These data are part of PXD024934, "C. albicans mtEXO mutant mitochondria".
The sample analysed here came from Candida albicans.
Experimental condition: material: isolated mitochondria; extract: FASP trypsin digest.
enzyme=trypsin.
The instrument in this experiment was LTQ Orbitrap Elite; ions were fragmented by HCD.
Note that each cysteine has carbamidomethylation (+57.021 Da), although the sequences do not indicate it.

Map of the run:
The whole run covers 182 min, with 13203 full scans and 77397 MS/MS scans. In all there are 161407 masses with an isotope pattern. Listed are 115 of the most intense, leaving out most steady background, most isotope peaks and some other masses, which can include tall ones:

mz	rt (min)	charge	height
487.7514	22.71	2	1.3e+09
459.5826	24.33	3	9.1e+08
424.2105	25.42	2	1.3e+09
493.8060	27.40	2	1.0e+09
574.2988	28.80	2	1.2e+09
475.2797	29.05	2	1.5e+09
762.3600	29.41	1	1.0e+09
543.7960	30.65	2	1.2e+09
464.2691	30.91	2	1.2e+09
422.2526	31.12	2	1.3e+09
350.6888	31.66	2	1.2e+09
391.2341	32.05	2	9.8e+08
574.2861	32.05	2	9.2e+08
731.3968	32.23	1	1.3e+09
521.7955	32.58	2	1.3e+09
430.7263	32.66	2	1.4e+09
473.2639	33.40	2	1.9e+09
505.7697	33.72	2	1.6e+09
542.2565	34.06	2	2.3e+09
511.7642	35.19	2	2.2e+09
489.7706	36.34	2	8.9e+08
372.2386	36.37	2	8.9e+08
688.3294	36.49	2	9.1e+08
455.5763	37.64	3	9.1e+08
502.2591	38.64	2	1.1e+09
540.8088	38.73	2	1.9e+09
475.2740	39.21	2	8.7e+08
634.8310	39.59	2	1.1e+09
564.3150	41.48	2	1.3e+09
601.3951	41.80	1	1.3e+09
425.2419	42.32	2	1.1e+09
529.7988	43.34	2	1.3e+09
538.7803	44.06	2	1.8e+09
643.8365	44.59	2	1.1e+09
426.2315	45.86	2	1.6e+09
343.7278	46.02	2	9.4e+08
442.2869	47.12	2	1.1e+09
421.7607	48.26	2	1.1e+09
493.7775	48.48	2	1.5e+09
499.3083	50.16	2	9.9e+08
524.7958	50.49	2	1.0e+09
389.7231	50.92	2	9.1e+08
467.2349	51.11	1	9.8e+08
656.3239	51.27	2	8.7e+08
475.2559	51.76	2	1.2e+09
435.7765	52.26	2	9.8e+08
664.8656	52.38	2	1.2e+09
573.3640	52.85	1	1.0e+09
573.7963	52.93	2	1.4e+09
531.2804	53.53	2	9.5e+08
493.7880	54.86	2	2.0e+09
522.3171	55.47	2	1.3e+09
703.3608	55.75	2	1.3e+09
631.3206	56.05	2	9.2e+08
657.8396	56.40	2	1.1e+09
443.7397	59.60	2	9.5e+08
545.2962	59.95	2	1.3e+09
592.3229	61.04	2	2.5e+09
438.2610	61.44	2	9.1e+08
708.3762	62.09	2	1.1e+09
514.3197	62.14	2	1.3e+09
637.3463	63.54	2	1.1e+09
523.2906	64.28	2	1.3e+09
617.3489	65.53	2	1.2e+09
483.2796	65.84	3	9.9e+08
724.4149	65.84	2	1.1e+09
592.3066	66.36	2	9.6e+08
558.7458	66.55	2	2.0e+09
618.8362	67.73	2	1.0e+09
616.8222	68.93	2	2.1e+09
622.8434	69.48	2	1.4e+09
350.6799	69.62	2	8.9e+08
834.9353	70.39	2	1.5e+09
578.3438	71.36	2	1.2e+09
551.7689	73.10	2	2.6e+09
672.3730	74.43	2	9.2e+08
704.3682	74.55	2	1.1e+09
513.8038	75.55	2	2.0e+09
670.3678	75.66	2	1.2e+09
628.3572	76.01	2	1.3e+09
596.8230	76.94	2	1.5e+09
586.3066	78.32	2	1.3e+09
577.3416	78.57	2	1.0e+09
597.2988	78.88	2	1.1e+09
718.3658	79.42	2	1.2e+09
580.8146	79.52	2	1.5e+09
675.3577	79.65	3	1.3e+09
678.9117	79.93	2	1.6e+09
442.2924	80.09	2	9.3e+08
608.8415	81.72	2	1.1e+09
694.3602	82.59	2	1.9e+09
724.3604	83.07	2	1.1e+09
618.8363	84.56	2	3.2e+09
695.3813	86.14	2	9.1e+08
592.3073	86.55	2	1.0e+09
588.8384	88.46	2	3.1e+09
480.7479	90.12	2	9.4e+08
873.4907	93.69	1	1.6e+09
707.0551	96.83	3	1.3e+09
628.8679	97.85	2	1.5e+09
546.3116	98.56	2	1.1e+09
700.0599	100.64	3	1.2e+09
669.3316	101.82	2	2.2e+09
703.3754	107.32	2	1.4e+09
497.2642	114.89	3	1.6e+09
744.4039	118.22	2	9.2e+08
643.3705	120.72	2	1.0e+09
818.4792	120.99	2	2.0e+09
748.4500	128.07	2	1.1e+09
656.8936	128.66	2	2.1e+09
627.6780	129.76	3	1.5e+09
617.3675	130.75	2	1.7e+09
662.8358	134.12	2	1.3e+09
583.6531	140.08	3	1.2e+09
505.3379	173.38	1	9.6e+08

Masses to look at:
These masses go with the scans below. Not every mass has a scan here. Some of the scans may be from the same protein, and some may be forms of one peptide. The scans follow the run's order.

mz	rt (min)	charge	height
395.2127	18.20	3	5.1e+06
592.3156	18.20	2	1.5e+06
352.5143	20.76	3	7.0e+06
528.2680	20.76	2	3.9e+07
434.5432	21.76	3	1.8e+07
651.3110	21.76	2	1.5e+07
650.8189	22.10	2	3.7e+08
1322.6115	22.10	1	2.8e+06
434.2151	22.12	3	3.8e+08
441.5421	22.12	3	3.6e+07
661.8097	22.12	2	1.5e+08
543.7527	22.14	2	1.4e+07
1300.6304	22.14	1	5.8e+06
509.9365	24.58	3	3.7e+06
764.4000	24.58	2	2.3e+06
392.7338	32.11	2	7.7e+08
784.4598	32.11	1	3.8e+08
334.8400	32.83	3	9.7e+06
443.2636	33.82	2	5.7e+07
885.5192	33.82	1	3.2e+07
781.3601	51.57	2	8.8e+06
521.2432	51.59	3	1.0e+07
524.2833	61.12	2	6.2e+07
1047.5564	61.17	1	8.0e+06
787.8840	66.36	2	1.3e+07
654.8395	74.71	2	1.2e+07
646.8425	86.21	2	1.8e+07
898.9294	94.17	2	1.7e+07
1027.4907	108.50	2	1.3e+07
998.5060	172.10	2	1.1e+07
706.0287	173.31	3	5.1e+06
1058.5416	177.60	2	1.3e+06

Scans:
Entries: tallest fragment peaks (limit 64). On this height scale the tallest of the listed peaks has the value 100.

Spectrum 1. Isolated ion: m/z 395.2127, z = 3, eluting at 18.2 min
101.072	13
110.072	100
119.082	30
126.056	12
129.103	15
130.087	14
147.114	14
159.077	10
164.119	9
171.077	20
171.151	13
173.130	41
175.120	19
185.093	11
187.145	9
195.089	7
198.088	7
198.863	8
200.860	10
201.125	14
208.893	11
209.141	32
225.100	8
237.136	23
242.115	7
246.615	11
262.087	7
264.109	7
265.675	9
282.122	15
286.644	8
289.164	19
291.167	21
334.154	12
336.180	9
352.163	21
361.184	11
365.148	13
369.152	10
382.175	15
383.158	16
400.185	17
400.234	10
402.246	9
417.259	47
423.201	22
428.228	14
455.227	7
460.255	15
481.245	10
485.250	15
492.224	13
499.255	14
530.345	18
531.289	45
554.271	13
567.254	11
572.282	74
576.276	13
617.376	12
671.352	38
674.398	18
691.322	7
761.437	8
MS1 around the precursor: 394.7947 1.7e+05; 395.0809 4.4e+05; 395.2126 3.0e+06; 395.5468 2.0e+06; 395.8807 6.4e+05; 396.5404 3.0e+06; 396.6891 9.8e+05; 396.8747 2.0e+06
Likeliest peptide: HVDASGSINRK, probability 0.99
Source protein: Small ribosomal subunit protein eS19 (RPS19A, A0A1D8PK61)
Peak assignments: 110.072: imm H, 129.103: y1-H2O, 130.087: y1-NH3, 147.114: y1, 209.141: a2, 237.136: b2, 246.615: b5-H2O++, 265.675: y4++, 334.154: b3-H2O, 352.163: b3, 400.234: y3-NH3, 417.259: y3, 423.201: b4, 492.224: b5-H2O, 530.345: y4, 567.254: b6, 617.376: y5, 674.398: y6, 761.437: y7

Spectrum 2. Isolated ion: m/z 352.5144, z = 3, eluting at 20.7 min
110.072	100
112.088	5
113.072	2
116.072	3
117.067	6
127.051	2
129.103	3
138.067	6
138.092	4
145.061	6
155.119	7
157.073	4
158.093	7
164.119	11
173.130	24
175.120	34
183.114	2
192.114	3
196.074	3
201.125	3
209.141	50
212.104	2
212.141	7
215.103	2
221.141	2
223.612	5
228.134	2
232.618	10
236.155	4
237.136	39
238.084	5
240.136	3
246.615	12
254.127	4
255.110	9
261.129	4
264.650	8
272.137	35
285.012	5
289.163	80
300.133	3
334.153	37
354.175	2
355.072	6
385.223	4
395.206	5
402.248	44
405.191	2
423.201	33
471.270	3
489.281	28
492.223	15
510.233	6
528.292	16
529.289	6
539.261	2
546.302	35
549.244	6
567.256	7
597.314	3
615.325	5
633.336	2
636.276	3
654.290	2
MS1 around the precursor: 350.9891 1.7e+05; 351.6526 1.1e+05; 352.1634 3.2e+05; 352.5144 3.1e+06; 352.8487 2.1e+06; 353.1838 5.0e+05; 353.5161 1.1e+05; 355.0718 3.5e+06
Compared with scan 1, the neutral mass is about 128.09 Da lighter. Shared peaks include scan 1's b2, b4 and b6. Moved by the same mass: that scan's y3 to 289.163 (y2 here), y4 to 402.248 (y3 here), y5 to 489.281 (y4 here), y6 to 546.302 (y5 here), y7 to 633.336 (y6 here).
Likeliest peptide: HVDASGSINR, probability 0.99
Source protein: Small ribosomal subunit protein eS19 (RPS19A, A0A1D8PK61)
Peak assignments: 110.072: imm H, 112.088: imm R-NH3, 117.067: SG-CO internal, 127.051: SG-H2O internal, 145.061: SG internal, 158.093: y1-NH3, 173.130: SI-CO internal, 175.120: y1, 183.114: SI-H2O internal, 201.125: SI internal, 209.141: a2, 212.104: b4++, 215.103: VD internal, 228.134: IN internal, 237.136: b2, 246.615: b5-H2O++, 264.650: y5-H2O++, 272.137: y2-NH3, 289.163: y2, 334.153: b3-H2O, 385.223: y3-NH3, 395.206: a4, 402.248: y3, 405.191: b4-H2O, 423.201: b4, 471.270: y4-H2O, 489.281: y4, 492.223: b5-H2O, 510.233: b5, 528.292: y5-H2O, 539.261: a6, 546.302: y5, 549.244: b6-H2O, 567.256: b6, 615.325: y6-H2O, 633.336: y6, 636.276: b7-H2O, 654.290: b7

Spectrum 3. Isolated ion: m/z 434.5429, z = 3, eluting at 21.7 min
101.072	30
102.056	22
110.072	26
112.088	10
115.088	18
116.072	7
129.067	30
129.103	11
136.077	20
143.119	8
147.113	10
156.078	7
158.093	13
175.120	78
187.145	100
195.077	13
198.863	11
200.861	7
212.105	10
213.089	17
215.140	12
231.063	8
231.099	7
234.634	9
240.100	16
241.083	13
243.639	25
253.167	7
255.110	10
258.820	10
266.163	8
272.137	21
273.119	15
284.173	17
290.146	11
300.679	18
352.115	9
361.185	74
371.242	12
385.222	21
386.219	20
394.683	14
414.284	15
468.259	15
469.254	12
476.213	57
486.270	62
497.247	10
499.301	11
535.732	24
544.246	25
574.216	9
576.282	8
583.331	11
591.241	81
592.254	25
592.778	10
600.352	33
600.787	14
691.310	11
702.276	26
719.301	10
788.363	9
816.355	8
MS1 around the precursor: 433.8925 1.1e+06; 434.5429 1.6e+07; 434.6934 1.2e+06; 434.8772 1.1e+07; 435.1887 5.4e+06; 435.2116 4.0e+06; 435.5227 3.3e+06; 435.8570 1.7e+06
Likeliest peptide: TLRDPQN[Deamidated]DADR, probability 0.99
Source protein: Cytochrome b-c1 complex subunit Rieske, mitochondrial (RIP1, A0A1D8PJX3)
Peak assignments: 101.072: imm Q, 112.088: imm R-NH3, 158.093: y1-NH3, 175.120: y1, 187.145: a2, 213.089: DP internal, 215.140: b2, 231.063: N[Deamidated]D internal, 234.634: b4-H2O++, 243.639: b4++, 272.137: y2-H2O, 273.119: y2-NH3, 290.146: y2, 361.185: y3, 371.242: b3, 385.222: LRD internal, 468.259: b4-H2O, 476.213: y4, 486.270: b4, 497.247: RDPQ internal, 535.732: y9-NH3++, 544.246: y9++, 574.216: y5-NH3, 591.241: y5, 600.787: y10++, 702.276: y6-NH3, 719.301: y6, 816.355: y7

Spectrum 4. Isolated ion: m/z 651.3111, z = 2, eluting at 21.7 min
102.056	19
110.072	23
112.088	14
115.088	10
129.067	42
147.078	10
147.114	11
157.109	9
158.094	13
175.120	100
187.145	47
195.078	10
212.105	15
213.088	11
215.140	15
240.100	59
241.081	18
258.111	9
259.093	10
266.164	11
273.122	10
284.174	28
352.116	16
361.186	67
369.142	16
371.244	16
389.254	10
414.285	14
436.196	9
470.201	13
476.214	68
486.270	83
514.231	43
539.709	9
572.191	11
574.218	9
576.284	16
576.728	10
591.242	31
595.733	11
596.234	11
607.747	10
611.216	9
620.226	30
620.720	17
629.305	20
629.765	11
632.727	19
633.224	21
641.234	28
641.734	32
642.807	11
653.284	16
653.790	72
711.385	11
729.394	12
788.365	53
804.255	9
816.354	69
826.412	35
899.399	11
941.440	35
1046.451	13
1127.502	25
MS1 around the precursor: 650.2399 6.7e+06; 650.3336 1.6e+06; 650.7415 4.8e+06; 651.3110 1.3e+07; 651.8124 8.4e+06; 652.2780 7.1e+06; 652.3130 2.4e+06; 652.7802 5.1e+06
The same neutral mass as scan 3, at another charge and at about the same time. Shared peaks include that scan's b2, b3, b4, y1, y3, y4, y5 and y7.
Likeliest peptide: TLRDPQN[Deamidated]DADR, probability 0.99
Source protein: Cytochrome b-c1 complex subunit Rieske, mitochondrial (RIP1, A0A1D8PJX3)
Peak assignments: 112.088: imm R-NH3, 157.109: y1-H2O, 158.094: y1-NH3, 175.120: y1, 187.145: a2, 213.088: DP internal, 215.140: b2, 273.122: y2-NH3, 361.186: y3, 371.244: b3, 476.214: y4, 486.270: b4, 574.218: y5-NH3, 591.242: y5, 711.385: b6, 816.354: y7, 826.412: b7, 941.440: b8, 1127.502: b10

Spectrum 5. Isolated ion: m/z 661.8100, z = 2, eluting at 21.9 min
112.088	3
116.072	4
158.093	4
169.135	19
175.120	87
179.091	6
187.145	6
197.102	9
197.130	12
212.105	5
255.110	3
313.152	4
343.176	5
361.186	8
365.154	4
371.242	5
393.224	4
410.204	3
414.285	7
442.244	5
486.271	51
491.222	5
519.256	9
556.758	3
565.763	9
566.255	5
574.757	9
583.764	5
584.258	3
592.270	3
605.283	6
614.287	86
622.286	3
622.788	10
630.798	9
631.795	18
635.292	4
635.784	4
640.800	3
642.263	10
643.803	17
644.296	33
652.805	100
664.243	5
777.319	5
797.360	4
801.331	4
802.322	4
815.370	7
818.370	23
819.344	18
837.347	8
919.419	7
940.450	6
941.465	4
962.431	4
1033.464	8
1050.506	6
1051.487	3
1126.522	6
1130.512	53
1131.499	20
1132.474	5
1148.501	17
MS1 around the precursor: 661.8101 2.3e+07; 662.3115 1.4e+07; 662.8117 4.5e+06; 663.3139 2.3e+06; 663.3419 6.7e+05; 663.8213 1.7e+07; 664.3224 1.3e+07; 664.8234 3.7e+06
Compared with scan 4, the neutral mass is about 21.00 Da heavier. Shared peaks include scan 4's b3, y1 and y3. Moved by the same mass: that scan's b8 to 962.431, b10 to 1148.501.
Likeliest peptide: TLRDPQNDADR, carrying a sodium ion in place of a proton (+21.982 Da) at an undetermined site, probability 0.90
Source protein: Cytochrome b-c1 complex subunit Rieske, mitochondrial (RIP1, A0A1D8PJX3)
Peak assignments: 112.088: imm R-NH3, 158.093: y1-NH3, 175.120: y1, 187.145: a2, 197.130: b2-H2O, 343.176: y3-H2O, 361.186: y3, 371.242: b3, 491.222: b4-NH3, 574.757: b10++, 652.805: parent-H2O++, 797.360: y7-H2O, 815.370: y7, 962.431: b8, 1033.464: b9, 1148.501: b10

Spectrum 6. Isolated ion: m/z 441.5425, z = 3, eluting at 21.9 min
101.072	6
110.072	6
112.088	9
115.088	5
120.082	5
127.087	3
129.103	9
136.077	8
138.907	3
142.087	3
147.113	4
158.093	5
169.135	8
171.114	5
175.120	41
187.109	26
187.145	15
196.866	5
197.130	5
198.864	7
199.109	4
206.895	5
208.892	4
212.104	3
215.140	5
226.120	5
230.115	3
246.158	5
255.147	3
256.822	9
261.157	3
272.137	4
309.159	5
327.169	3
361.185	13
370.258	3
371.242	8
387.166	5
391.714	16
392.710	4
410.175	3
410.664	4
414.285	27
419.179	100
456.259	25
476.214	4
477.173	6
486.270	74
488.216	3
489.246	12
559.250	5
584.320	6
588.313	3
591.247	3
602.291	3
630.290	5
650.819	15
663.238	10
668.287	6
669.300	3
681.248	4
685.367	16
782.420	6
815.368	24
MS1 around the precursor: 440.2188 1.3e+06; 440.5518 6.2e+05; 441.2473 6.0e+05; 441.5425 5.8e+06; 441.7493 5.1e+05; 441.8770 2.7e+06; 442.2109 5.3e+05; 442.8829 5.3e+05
The same neutral mass as scan 5, at another charge and at about the same time. A modification may sit on another residue here, which would move the fragments between the two sites. The peaks in common include that scan's b3, y1 and y3.
Likeliest peptide: TLRDPQNDADR plus a sodium ion in place of a proton (+21.982 Da), site not determined, probability 0.90
Source protein: Cytochrome b-c1 complex subunit Rieske, mitochondrial (RIP1, A0A1D8PJX3)
Peak assignments: 101.072: imm Q, 112.088: imm R-NH3, 158.093: y1-NH3, 175.120: y1, 187.145: a2, 197.130: b2-H2O, 215.140: b2, 226.120: PQ internal, 272.137: y2-H2O, 361.185: y3, 371.242: b3, 410.175: y7-H2O++, 410.664: y7-NH3++, 419.179: y7++, 477.173: PQND[Cation:Na] internal, 486.270: b4, 663.238: PQND[Cation:Na]AD internal

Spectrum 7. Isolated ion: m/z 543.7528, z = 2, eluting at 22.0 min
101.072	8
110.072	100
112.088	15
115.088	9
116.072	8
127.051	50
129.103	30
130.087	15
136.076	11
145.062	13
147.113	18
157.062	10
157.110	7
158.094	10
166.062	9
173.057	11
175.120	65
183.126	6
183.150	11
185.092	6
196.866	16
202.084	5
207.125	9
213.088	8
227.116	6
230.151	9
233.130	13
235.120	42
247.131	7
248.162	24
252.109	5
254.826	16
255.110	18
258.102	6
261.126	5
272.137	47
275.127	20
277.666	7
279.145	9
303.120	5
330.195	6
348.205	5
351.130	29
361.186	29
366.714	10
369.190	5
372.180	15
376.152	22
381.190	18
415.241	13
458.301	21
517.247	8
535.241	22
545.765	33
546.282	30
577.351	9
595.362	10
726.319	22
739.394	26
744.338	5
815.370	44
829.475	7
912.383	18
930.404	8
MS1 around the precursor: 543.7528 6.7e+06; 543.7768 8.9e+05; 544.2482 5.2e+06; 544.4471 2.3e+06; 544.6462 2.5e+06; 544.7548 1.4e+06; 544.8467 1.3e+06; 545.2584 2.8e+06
Compared with scan 4, this peptide measures about 215.12 Da lighter. Recurring here: that scan's y1 and y3. Moved by the same mass: scan 4's b8 to 726.319 (b6 here), b10 to 912.383 (b8 here).
Likeliest peptide: RDPQNDADR, probability 0.98
Source protein: Cytochrome b-c1 complex subunit Rieske, mitochondrial (RIP1, A0A1D8PJX3)
Peak assignments: 101.072: imm Q, 112.088: imm R-NH3, 157.110: y1-H2O, 158.094: y1-NH3, 175.120: y1, 255.110: b2-NH3, 272.137: b2, 361.186: y3, 369.190: b3, 535.241: parent-NH3++, 726.319: b6, 815.370: y7, 912.383: b8, 930.404: y8

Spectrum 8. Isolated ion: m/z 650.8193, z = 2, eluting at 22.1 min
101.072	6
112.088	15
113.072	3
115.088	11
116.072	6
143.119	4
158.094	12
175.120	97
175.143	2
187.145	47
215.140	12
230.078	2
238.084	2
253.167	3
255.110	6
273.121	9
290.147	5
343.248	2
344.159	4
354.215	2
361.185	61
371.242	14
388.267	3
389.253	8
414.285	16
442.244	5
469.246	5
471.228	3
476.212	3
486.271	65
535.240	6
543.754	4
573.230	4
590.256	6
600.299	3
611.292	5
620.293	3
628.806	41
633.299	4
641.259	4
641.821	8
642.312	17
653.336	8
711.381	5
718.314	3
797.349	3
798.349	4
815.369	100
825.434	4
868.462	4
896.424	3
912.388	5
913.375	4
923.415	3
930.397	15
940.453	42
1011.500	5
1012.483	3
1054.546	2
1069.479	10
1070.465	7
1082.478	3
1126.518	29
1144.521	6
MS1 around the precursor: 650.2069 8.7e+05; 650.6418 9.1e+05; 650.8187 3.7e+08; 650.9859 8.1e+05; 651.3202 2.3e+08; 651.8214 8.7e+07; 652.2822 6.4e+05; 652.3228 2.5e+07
Compared with scan 3, the neutral mass is about 0.98 Da lighter. Shared peaks include that scan's b2, b3, b4, y1, y2, y3 and y4. Shifted by that mass, divided by the ion's charge: that scan's y5 to 590.256, y6 to 718.314, y7 to 815.369, y9++ to 543.754, y10++ to 600.299.
Likeliest peptide: TLRDPQNDADR, probability 0.99
Source protein: Cytochrome b-c1 complex subunit Rieske, mitochondrial (RIP1, A0A1D8PJX3)
Peak assignments: 101.072: imm Q, 112.088: imm R-NH3, 158.094: y1-NH3, 175.120: y1, 187.145: a2, 215.140: b2, 230.078: ND internal, 273.121: y2-NH3, 290.147: y2, 343.248: a3, 344.159: y3-NH3, 354.215: b3-NH3, 361.185: y3, 371.242: b3, 469.246: b4-NH3, 476.212: y4, 486.271: b4, 535.240: y9-NH3++, 543.754: y9++, 573.230: y5-NH3, 590.256: y5, 600.299: y10++, 641.259: PQNDAD internal, 641.821: parent-H2O++, 642.312: parent-NH3++, 711.381: b6, 718.314: y6, 798.349: y7-NH3, 815.369: y7, 912.388: y8-H2O, 913.375: y8-NH3, 930.397: y8, 940.453: b8, 1011.500: b9, 1069.479: y9-NH3, 1126.518: b10

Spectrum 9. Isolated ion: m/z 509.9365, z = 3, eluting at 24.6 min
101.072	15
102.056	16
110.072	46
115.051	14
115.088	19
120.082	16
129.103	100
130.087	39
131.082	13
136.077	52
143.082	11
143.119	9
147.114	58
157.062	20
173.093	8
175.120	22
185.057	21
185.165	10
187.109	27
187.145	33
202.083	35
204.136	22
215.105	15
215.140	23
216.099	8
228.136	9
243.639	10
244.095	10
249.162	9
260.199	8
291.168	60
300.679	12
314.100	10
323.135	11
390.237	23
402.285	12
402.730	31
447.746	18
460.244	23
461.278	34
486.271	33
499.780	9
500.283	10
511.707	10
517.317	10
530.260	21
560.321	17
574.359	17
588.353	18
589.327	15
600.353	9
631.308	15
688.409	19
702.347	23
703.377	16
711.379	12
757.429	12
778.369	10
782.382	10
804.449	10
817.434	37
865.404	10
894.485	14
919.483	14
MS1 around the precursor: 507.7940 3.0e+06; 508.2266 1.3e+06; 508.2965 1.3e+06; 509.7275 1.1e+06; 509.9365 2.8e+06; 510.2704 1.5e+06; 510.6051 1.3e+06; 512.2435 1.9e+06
Compared with scan 8, the neutral mass is about 227.16 Da heavier. The peaks in common include scan 8's b2, b4 and b6. Shifted by that mass: scan 8's y1 to 402.285 (y3 here), y2 to 517.317 (y4 here), y3 to 588.353 (y5 here), y4 to 703.377 (y6 here).
Likeliest peptide: TLRDPQNDADRVK, probability 0.99
Source protein: Cytochrome b-c1 complex subunit Rieske, mitochondrial (RIP1, A0A1D8PJX3)
Peak assignments: 101.072: imm Q, 129.103: y1-H2O, 130.087: y1-NH3, 147.114: y1, 187.145: a2, 215.140: b2, 243.639: b4++, 402.285: y3, 486.271: b4, 500.283: y4-NH3, 517.317: y4, 588.353: y5, 703.377: y6, 711.379: b6
Further peaks fit a co-eluting peptide: SNENLAVSGK/2 at m/z 509.76, with 202.083: b2, 204.136: y2, 291.168: y3, 390.237: y4, 461.278: y5, 574.359: y6

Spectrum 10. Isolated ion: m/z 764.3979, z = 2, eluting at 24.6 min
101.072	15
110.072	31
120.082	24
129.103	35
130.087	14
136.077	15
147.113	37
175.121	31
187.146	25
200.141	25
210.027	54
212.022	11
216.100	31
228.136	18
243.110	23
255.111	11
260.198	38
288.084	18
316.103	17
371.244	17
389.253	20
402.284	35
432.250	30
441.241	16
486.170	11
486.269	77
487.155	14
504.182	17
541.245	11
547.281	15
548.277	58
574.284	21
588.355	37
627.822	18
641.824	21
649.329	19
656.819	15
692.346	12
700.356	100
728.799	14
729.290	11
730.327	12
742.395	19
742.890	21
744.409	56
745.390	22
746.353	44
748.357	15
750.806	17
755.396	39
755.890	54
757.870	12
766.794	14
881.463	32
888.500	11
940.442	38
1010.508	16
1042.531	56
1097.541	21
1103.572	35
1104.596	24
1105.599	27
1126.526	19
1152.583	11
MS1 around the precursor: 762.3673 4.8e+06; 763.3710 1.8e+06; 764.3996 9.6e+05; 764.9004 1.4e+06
Same neutral mass as scan 9, at another charge and at about the same time. Recurring here: that scan's b4, y1, y3 and y5.
Likeliest peptide: TLRDPQNDADRVK, probability 0.90
Source protein: Cytochrome b-c1 complex subunit Rieske, mitochondrial (RIP1, A0A1D8PJX3)
Peak assignments: 101.072: imm Q, 129.103: y1-H2O, 130.087: y1-NH3, 147.113: y1, 187.146: a2, 371.244: b3, 402.284: y3, 486.269: b4, 588.355: y5, 755.396: parent-H2O++, 755.890: parent-NH3++, 940.442: b8, 1042.531: y9, 1126.526: b10

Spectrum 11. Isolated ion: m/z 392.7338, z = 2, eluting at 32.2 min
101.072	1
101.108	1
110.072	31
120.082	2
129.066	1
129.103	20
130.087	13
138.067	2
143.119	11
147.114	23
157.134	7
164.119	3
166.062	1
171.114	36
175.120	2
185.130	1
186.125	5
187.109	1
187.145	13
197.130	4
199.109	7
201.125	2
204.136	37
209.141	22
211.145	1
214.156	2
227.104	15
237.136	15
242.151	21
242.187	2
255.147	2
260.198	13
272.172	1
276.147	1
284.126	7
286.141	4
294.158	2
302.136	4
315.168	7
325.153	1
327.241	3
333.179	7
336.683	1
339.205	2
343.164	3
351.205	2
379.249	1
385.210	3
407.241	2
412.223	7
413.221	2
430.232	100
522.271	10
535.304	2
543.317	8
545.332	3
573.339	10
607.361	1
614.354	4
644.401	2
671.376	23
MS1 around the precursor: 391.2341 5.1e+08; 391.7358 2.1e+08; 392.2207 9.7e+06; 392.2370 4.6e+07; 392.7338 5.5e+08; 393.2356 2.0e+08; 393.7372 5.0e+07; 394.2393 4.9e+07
Likeliest peptide: LGAIPEGK, probability 0.99
Source protein: Cytochrome b-c1 complex subunit Rieske, mitochondrial (RIP1, A0A1D8PJX3)
Peak assignments: 101.072: GA-CO internal, 101.108: imm K, 129.066: GA internal, 129.103: y1-H2O, 130.087: y1-NH3, 143.119: a2, 147.114: y1, 157.134: AI-CO internal, 171.114: b2, 185.130: AI internal, 186.125: y2-H2O, 187.109: y2-NH3, 199.109: PE-CO internal, 204.136: y2, 211.145: IP internal, 214.156: a3, 227.104: PE internal, 242.151: b3, 284.126: PEG internal, 315.168: y3-H2O, 333.179: y3, 339.205: GAIP internal, 412.223: y4-H2O, 430.232: y4, 543.317: y5, 614.354: y6, 671.376: y7
Further peaks fit a co-eluting peptide: HVGLDIK/2 at m/z 391.23, with 237.136: b2, 260.198: y2, 294.158: b3, 407.241: b4, 522.271: b5, 545.332: y5, 644.401: y6

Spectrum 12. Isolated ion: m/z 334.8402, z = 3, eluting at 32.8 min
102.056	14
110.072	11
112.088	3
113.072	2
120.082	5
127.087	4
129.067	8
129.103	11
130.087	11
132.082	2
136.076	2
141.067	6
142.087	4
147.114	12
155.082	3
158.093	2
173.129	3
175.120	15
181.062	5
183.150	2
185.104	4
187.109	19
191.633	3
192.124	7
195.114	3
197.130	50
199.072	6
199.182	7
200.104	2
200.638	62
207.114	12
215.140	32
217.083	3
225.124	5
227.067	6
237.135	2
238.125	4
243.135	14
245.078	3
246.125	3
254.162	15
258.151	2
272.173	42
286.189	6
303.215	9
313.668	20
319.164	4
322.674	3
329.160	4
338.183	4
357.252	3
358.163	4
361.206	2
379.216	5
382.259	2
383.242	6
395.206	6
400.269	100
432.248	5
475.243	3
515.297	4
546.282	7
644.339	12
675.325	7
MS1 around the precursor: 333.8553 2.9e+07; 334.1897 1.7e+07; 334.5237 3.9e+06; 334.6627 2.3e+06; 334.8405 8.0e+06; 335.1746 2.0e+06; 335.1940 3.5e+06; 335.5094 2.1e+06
Likeliest peptide: DVIEAHYR, probability 0.90
Source protein: Glutamine synthetase (GLN1, A0A1D8PSY1)
Peak assignments: 102.056: imm E, 110.072: imm H, 112.088: imm R-NH3, 136.076: imm Y, 158.093: y1-NH3, 175.120: y1, 187.109: a2, 238.125: y3++, 329.160: parent-NH3+++, 338.183: y2, 475.243: y3, 546.282: y4, 675.325: y5

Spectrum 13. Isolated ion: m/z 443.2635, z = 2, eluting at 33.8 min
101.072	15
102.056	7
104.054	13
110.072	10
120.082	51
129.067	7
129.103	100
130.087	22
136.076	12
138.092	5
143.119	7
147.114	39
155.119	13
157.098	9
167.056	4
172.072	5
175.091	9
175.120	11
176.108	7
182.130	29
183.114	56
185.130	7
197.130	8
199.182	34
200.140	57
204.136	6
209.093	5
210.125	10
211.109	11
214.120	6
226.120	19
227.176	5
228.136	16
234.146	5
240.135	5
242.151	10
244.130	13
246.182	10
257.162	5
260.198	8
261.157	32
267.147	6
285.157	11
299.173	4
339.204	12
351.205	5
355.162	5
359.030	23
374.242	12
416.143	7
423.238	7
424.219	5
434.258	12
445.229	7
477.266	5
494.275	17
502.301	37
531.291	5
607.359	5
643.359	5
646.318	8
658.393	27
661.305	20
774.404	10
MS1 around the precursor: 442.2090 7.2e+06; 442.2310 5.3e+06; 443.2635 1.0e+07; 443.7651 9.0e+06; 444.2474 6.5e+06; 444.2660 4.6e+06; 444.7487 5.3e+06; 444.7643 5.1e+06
Likeliest peptide: QVGVGALNK, probability 0.99
Source protein: Small ribosomal subunit protein eS19 (RPS19A, A0A1D8PK61)
Peak assignments: 101.072: a1, 129.103: y1-H2O, 130.087: y1-NH3, 147.114: y1, 200.140: a2, 210.125: b2-H2O, 211.109: b2-NH3, 214.120: GVG internal, 228.136: b2, 242.151: GAL internal, 244.130: y2-NH3, 257.162: a3, 261.157: y2, 267.147: b3-H2O, 285.157: b3, 299.173: ALN internal, 374.242: y3, 423.238: b5-H2O, 424.219: b5-NH3, 434.258: parent-H2O++, 494.275: b6-H2O, 502.301: y5, 607.359: b7-H2O, 658.393: y7

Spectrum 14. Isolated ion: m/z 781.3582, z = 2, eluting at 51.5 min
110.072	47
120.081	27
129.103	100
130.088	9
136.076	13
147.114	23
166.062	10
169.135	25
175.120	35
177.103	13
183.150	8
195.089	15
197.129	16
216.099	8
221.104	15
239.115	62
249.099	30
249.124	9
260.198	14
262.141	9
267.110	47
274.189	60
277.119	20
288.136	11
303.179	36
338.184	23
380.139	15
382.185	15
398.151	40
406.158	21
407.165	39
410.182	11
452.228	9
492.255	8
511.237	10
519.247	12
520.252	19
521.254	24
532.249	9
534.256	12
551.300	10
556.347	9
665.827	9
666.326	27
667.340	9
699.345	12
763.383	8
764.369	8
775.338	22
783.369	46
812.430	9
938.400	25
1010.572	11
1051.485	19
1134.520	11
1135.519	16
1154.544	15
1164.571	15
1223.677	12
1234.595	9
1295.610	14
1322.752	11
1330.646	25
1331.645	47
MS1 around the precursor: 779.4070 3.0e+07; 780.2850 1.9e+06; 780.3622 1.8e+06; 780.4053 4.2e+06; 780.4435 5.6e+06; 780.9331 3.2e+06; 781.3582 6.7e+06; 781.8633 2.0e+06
Likeliest peptide: EHMLLYGADNDQR, probability 0.99
Source protein: Glutamine synthetase (GLN1, A0A1D8PSY1)
Peak assignments: 110.072: imm H, 136.076: imm Y, 175.120: y1, 239.115: a2, 249.099: b2-H2O, 267.110: b2, 303.179: y2, 380.139: b3-H2O, 398.151: b3, 511.237: b4, 532.249: y4, 775.338: y7, 938.400: y8, 1051.485: y9, 1164.571: y10, 1295.610: y11

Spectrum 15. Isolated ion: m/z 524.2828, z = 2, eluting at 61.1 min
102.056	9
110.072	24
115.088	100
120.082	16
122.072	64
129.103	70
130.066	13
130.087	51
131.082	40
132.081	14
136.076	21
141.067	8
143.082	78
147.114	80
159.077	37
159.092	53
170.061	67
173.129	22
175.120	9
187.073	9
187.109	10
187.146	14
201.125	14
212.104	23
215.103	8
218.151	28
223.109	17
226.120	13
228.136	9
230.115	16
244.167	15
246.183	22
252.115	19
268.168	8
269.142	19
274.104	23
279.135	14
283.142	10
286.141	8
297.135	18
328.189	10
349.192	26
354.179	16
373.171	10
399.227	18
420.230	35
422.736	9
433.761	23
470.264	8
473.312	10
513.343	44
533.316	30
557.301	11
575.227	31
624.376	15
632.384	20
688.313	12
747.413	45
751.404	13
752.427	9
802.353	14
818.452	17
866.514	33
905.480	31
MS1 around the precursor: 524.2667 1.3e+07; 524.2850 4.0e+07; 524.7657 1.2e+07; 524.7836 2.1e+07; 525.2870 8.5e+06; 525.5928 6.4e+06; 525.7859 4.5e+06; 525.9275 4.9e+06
Likeliest peptide: AASADVLAMAK, probability 0.99
Source protein: Cytochrome b-c1 complex subunit Rieske, mitochondrial (RIP1, A0A1D8PJX3)
Peak assignments: 115.088: a2, 129.103: y1-H2O, 130.087: y1-NH3, 143.082: b2, 147.114: y1, 201.125: y2-NH3, 212.104: b3-H2O, 218.151: y2, 230.115: b3, 274.104: SAD internal, 283.142: b4-H2O, 286.141: ADV internal, 328.189: DVL internal, 349.192: y3, 373.171: SADV internal, 399.227: ADVL internal, 420.230: y4, 533.316: y5, 632.384: y6, 747.413: y7, 818.452: y8, 905.480: y9

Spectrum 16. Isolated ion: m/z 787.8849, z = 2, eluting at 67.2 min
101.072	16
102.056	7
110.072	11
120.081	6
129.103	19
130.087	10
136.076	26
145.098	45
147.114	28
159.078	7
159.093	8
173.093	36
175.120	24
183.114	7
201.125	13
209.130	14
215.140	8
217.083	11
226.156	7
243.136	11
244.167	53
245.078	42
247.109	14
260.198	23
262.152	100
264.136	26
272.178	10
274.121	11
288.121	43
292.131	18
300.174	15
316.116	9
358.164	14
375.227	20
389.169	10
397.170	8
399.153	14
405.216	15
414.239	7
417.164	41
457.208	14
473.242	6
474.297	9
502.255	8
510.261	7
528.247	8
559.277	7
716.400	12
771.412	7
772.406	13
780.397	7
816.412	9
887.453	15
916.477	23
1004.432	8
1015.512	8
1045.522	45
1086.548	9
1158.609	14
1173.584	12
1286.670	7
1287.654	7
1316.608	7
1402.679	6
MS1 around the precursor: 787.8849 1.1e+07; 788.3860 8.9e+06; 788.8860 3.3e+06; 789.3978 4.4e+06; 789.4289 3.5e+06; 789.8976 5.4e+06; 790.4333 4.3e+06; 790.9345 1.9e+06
Likeliest peptide: TADEIEEANQVDIK, probability 0.99
Source protein: Cytochrome b-c1 complex subunit Rieske, mitochondrial (RIP1, A0A1D8PJX3)
Peak assignments: 101.072: imm Q, 102.056: imm E, 129.103: y1-H2O, 130.087: y1-NH3, 145.098: a2, 147.114: y1, 173.093: b2, 260.198: y2, 288.121: b3, 316.116: ADE internal, 358.164: DEI internal, 375.227: y3, 389.169: a4, 399.153: b4-H2O, 417.164: b4, 457.208: NQVD internal, 474.297: y4, 716.400: y6, 916.477: y8, 1045.522: y9, 1158.609: y10, 1287.654: y11, 1402.679: y12

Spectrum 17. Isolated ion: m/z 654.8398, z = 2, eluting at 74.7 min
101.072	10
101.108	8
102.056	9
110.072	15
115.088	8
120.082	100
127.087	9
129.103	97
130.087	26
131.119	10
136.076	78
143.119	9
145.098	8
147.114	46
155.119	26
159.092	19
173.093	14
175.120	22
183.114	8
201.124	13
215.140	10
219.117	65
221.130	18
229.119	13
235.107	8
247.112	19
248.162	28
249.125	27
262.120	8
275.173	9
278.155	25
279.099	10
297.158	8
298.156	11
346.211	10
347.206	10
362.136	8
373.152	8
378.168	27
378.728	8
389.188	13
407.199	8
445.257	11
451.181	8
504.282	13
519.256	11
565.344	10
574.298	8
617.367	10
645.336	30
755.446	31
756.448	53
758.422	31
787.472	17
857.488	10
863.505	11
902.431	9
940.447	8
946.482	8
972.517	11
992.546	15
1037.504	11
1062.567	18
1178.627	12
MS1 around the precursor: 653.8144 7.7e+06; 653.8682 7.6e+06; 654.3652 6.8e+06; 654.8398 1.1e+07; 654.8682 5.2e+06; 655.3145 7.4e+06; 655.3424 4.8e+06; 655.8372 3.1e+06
Likeliest peptide: M[Oxidation]VGSMGLLSAAGAK, probability 0.99
Source protein: Cytochrome b-c1 complex subunit Rieske, mitochondrial (RIP1, A0A1D8PJX3)
Peak assignments: 101.108: imm K, 129.103: y1-H2O, 130.087: y1-NH3, 147.114: y1, 183.114: b2-CH4SO, 201.124: y2-NH3, 219.117: a2, 247.112: b2, 275.173: y3, 346.211: y4, 373.152: b4-H2O, 389.188: SMGL internal, 504.282: y6, 617.367: y7, 787.472: y9, 1062.567: y12

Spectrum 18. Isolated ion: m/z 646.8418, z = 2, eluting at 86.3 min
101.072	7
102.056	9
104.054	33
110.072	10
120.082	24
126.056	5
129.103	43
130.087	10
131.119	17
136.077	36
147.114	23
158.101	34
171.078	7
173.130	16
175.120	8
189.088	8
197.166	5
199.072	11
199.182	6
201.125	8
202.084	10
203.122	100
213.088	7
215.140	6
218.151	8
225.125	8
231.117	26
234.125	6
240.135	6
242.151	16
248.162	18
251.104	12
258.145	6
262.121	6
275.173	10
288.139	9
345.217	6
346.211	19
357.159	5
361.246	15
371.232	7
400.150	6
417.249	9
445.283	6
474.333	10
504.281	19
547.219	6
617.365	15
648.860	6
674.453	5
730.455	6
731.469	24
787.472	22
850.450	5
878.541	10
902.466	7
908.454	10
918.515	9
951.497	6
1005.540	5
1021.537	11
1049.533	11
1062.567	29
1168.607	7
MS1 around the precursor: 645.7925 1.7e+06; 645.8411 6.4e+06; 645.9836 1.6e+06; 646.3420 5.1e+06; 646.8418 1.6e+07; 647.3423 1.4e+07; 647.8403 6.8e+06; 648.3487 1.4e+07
Against scan 17, this peptide measures about 16.00 Da lighter. Recurring here: that scan's y1, y3, y4, y6, y7, y9 and y12. Moved by the same mass: scan 17's b2 to 231.117.
Likeliest peptide: MVGSMGLLSAAGAK, probability 0.99
Source protein: Cytochrome b-c1 complex subunit Rieske, mitochondrial (RIP1, A0A1D8PJX3)
Peak assignments: 104.054: imm M, 129.103: y1-H2O, 130.087: y1-NH3, 147.114: y1, 201.125: y2-NH3, 203.122: a2, 218.151: y2, 231.117: b2, 258.145: y3-NH3, 275.173: y3, 288.139: b3, 346.211: y4, 357.159: b4-H2O, 371.232: GLLS internal, 417.249: y5, 504.281: y6, 617.365: y7, 730.455: y8, 787.472: y9, 918.515: y10, 1005.540: y11, 1062.567: y12

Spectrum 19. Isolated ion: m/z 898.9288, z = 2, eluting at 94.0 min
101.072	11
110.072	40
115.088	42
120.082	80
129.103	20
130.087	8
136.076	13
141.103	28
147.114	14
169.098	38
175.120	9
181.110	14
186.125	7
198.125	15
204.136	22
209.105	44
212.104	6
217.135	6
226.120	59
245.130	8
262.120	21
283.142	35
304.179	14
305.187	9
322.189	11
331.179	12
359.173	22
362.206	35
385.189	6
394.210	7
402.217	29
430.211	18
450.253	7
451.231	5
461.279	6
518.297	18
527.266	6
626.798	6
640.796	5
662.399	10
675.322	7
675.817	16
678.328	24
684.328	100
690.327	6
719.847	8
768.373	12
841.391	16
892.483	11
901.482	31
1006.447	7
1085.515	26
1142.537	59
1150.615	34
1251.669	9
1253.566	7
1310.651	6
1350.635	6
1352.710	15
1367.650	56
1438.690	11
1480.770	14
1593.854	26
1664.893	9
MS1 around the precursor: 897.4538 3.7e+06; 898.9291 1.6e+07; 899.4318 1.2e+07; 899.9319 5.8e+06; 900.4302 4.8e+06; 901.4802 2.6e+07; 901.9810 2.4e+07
Likeliest peptide: GGFPAPQGPFYCGVGTGK, probability 0.99
Source protein: Glutamine synthetase (GLN1, A0A1D8PSY1)
Peak assignments: 101.072: imm Q, 120.082: imm F, 129.103: y1-H2O, 130.087: y1-NH3, 136.076: imm Y, 141.103: PA-CO internal, 147.114: y1, 169.098: PA internal, 186.125: y2-H2O, 198.125: PQ-CO internal, 204.136: y2, 217.135: FP-CO internal, 226.120: PQ internal, 245.130: FP internal, 262.120: b3, 283.142: PQG internal, 305.187: y3, 331.179: a4, 359.173: b4, 362.206: y4, 394.210: PAPQ internal, 402.217: a5, 430.211: b5, 451.231: PAPQG internal, 461.279: y5, 518.297: y6, 527.266: b6, 626.798: y12-H2O++, 675.322: y13-H2O++, 675.817: y13-NH3++, 678.328: y7, 684.328: y13++, 690.327: PQGPFY internal, 719.847: y14++, 768.373: y15++, 841.391: y8, 1085.515: y10, 1142.537: y11, 1253.566: y12-NH3, 1350.635: y13-NH3, 1367.650: y13, 1438.690: y14

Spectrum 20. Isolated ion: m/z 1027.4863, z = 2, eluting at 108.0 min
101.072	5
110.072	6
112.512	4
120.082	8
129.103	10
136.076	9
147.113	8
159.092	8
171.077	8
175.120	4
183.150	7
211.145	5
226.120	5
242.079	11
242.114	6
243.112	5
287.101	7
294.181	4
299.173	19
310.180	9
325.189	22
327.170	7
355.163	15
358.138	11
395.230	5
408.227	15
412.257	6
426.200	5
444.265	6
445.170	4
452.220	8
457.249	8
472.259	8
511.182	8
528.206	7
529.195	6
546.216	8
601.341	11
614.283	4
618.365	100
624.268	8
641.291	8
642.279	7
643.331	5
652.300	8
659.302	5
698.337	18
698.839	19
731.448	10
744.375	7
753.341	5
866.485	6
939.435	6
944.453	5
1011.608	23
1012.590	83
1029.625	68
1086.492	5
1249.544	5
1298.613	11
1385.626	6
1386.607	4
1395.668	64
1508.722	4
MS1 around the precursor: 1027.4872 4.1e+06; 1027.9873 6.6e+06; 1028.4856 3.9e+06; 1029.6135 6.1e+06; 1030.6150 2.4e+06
Likeliest peptide: TSAGNDLPPQEAETWFYK, probability 0.99
Source protein: Small ribosomal subunit protein eS19 (RPS19A, A0A1D8PK61)
Peak assignments: 101.072: imm Q, 120.082: imm F, 129.103: y1-H2O, 136.076: imm Y, 147.113: y1, 159.092: imm W, 171.077: b2-H2O, 242.114: b3-H2O, 243.112: AGN internal, 287.101: GND internal, 310.180: y2, 355.163: PQE internal, 358.138: AGND internal, 426.200: PQEA internal, 457.249: y3, 528.206: b6-H2O, 529.195: b6-NH3, 546.216: b6, 641.291: b7-H2O, 642.279: b7-NH3, 643.331: y4, 652.300: PPQEAE internal, 659.302: b7, 698.337: y11++, 698.839: y11++ isotope, 744.375: y5, 944.453: y7, 1298.613: y10, 1395.668: y11

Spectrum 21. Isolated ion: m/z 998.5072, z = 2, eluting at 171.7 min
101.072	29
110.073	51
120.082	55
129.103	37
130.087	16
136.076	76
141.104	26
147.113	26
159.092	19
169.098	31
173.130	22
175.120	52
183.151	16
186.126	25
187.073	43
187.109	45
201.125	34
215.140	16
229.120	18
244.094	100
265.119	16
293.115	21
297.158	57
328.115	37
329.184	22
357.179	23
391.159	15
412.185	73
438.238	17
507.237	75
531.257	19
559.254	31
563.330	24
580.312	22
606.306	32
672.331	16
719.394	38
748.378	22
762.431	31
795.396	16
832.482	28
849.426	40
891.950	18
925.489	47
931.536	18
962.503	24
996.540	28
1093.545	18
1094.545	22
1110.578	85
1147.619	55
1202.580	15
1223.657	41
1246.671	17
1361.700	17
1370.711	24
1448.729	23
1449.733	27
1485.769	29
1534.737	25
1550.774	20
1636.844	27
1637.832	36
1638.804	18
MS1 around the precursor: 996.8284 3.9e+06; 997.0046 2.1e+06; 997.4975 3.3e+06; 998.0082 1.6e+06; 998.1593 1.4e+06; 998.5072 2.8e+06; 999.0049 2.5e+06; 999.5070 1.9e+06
Likeliest peptide: DVPAQDFINAYAQFLQR, probability 0.99
Source protein: Small ribosomal subunit protein eS19 (RPS19A, A0A1D8PK61)
Peak assignments: 101.072: imm Q, 120.082: imm F, 136.076: imm Y, 175.120: y1, 187.109: a2, 297.158: PAQ internal, 412.185: PAQD internal, 559.254: PAQDF internal, 563.330: y4, 762.431: y6, 925.489: y7, 996.540: y8, 1093.545: y9-NH3, 1094.545: y9-NH3 isotope, 1110.578: y9, 1223.657: y10, 1370.711: y11, 1485.769: y12

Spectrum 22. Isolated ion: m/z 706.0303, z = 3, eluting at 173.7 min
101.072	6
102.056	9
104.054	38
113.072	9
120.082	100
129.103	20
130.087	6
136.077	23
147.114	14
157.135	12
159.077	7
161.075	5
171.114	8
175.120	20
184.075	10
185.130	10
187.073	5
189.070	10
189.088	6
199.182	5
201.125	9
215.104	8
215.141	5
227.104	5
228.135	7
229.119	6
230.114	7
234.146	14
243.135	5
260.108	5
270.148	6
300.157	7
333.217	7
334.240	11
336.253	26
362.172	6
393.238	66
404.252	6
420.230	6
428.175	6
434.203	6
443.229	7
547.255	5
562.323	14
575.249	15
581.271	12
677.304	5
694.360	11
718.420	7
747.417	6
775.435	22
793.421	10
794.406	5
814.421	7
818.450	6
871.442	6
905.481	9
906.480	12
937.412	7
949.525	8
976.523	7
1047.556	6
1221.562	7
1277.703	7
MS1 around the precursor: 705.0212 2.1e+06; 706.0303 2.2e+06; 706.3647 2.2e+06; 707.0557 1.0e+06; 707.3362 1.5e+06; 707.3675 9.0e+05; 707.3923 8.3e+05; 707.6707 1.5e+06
Compared with scan 15, the neutral mass is about 1068.52 Da heavier. The peaks in common include scan 15's y1, y4, y7, y8 and y9.
Likeliest peptide: STVEAFLSSFAASADVLAMAK, probability 0.90
Source protein: Cytochrome b-c1 complex subunit Rieske, mitochondrial (RIP1, A0A1D8PJX3)
Peak assignments: 102.056: imm E, 104.054: imm M, 120.082: imm F, 129.103: y1-H2O, 130.087: y1-NH3, 147.114: y1, 189.088: b2, 201.125: y2-NH3, 230.114: AAS internal, 270.148: b3-H2O, 300.157: VEA internal, 420.230: y4, 747.417: y7, 818.450: y8, 905.481: y9, 976.523: y10, 1047.556: y11

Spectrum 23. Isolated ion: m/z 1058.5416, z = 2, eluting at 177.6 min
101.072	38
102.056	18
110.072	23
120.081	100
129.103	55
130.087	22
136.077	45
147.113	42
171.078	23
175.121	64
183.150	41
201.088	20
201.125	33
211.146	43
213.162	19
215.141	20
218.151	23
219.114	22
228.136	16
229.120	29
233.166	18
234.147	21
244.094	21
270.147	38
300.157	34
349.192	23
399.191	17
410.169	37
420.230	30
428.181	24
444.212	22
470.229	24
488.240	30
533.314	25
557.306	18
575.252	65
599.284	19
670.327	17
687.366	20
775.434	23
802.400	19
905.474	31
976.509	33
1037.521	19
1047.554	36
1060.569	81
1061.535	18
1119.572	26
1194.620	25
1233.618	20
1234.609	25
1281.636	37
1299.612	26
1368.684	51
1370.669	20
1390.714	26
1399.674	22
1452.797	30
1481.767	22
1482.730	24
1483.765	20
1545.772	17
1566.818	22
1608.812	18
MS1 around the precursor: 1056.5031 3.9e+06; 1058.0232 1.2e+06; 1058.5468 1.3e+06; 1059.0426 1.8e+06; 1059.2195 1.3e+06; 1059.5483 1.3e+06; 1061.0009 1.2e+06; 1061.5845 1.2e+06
The same neutral mass as scan 22, in a different charge state, but 4 min later. The peaks in common include scan 22's y1, y4, y9, y10 and y11.
Likeliest peptide: STVEAFLSSFAASADVLAMAK, probability 0.99
Source protein: Cytochrome b-c1 complex subunit Rieske, mitochondrial (RIP1, A0A1D8PJX3)
Peak assignments: 102.056: imm E, 120.081: imm F, 129.103: y1-H2O, 130.087: y1-NH3, 147.113: y1, 171.078: b2-H2O, 201.125: y2-NH3, 218.151: y2, 270.147: b3-H2O, 300.157: VEA internal, 349.192: y3, 399.191: b4-H2O, 420.230: y4, 470.229: b5-H2O, 488.240: b5, 533.314: y5, 905.474: y9, 976.509: y10, 1047.554: y11, 1194.620: y12, 1281.636: y13, 1368.684: y14, 1481.767: y15

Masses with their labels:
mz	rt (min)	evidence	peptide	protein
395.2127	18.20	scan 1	HVDASGSINRK	RPS19A
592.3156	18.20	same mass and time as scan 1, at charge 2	HVDASGSINRK	RPS19A
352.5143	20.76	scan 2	HVDASGSINR	RPS19A
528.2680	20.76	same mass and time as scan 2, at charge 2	HVDASGSINR	RPS19A
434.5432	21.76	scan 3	TLRDPQN[Deamidated]DADR	RIP1
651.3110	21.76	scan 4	TLRDPQN[Deamidated]DADR	RIP1
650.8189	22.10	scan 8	TLRDPQNDADR	RIP1
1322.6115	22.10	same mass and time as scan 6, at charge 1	TLRDPQNDADR with a sodium ion in place of a proton (+21.982 Da) (unlocalised)	RIP1
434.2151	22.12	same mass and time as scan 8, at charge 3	TLRDPQNDADR	RIP1
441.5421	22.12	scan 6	TLRDPQNDADR plus a sodium ion in place of a proton (+21.982 Da), site not determined	RIP1
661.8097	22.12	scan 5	TLRDPQNDADR with a sodium ion in place of a proton (+21.982 Da); the site is not settled	RIP1
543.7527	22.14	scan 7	RDPQNDADR	RIP1
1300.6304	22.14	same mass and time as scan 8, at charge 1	TLRDPQNDADR	RIP1
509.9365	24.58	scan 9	TLRDPQNDADRVK	RIP1
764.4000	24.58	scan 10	TLRDPQNDADRVK	RIP1
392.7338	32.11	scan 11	LGAIPEGK	RIP1
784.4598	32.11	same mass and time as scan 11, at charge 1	LGAIPEGK	RIP1
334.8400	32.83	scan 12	DVIEAHYR	GLN1
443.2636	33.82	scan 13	QVGVGALNK	RPS19A
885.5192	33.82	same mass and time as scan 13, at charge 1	QVGVGALNK	RPS19A
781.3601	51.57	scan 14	EHMLLYGADNDQR	GLN1
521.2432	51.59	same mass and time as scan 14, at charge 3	EHMLLYGADNDQR	GLN1
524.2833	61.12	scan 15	AASADVLAMAK	RIP1
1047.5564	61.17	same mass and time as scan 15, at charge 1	AASADVLAMAK	RIP1
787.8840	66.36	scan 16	TADEIEEANQVDIK	RIP1
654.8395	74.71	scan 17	M[Oxidation]VGSMGLLSAAGAK	RIP1
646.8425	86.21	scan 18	MVGSMGLLSAAGAK	RIP1
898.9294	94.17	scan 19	GGFPAPQGPFYCGVGTGK	GLN1
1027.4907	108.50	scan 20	TSAGNDLPPQEAETWFYK	RPS19A
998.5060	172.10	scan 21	DVPAQDFINAYAQFLQR	RPS19A
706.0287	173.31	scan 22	STVEAFLSSFAASADVLAMAK	RIP1
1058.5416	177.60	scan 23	STVEAFLSSFAASADVLAMAK	RIP1

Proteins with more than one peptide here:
- Scans 1, 2, 13, 20 and 21: 5 peptides of Small ribosomal subunit protein eS19 (RPS19A, A0A1D8PK61). These scans cover residues 8-24, 39-56, 70-78 and 93-103 of its 145 residues.
- Scans 3, 4, 5, 6, 7, 8, 9, 10, 11, 15, 16, 17, 18, 22 and 23: 8 peptides of Cytochrome b-c1 complex subunit Rieske, mitochondrial (RIP1, A0A1D8PJX3). These scans cover residues 56-90, 95-102 and 119-145 of its 213 residues.
- Scans 12, 14 and 19: 3 peptides of Glutamine synthetase (GLN1, A0A1D8PSY1). These scans cover residues 149-166, 171-178 and 280-292 of its 373 residues.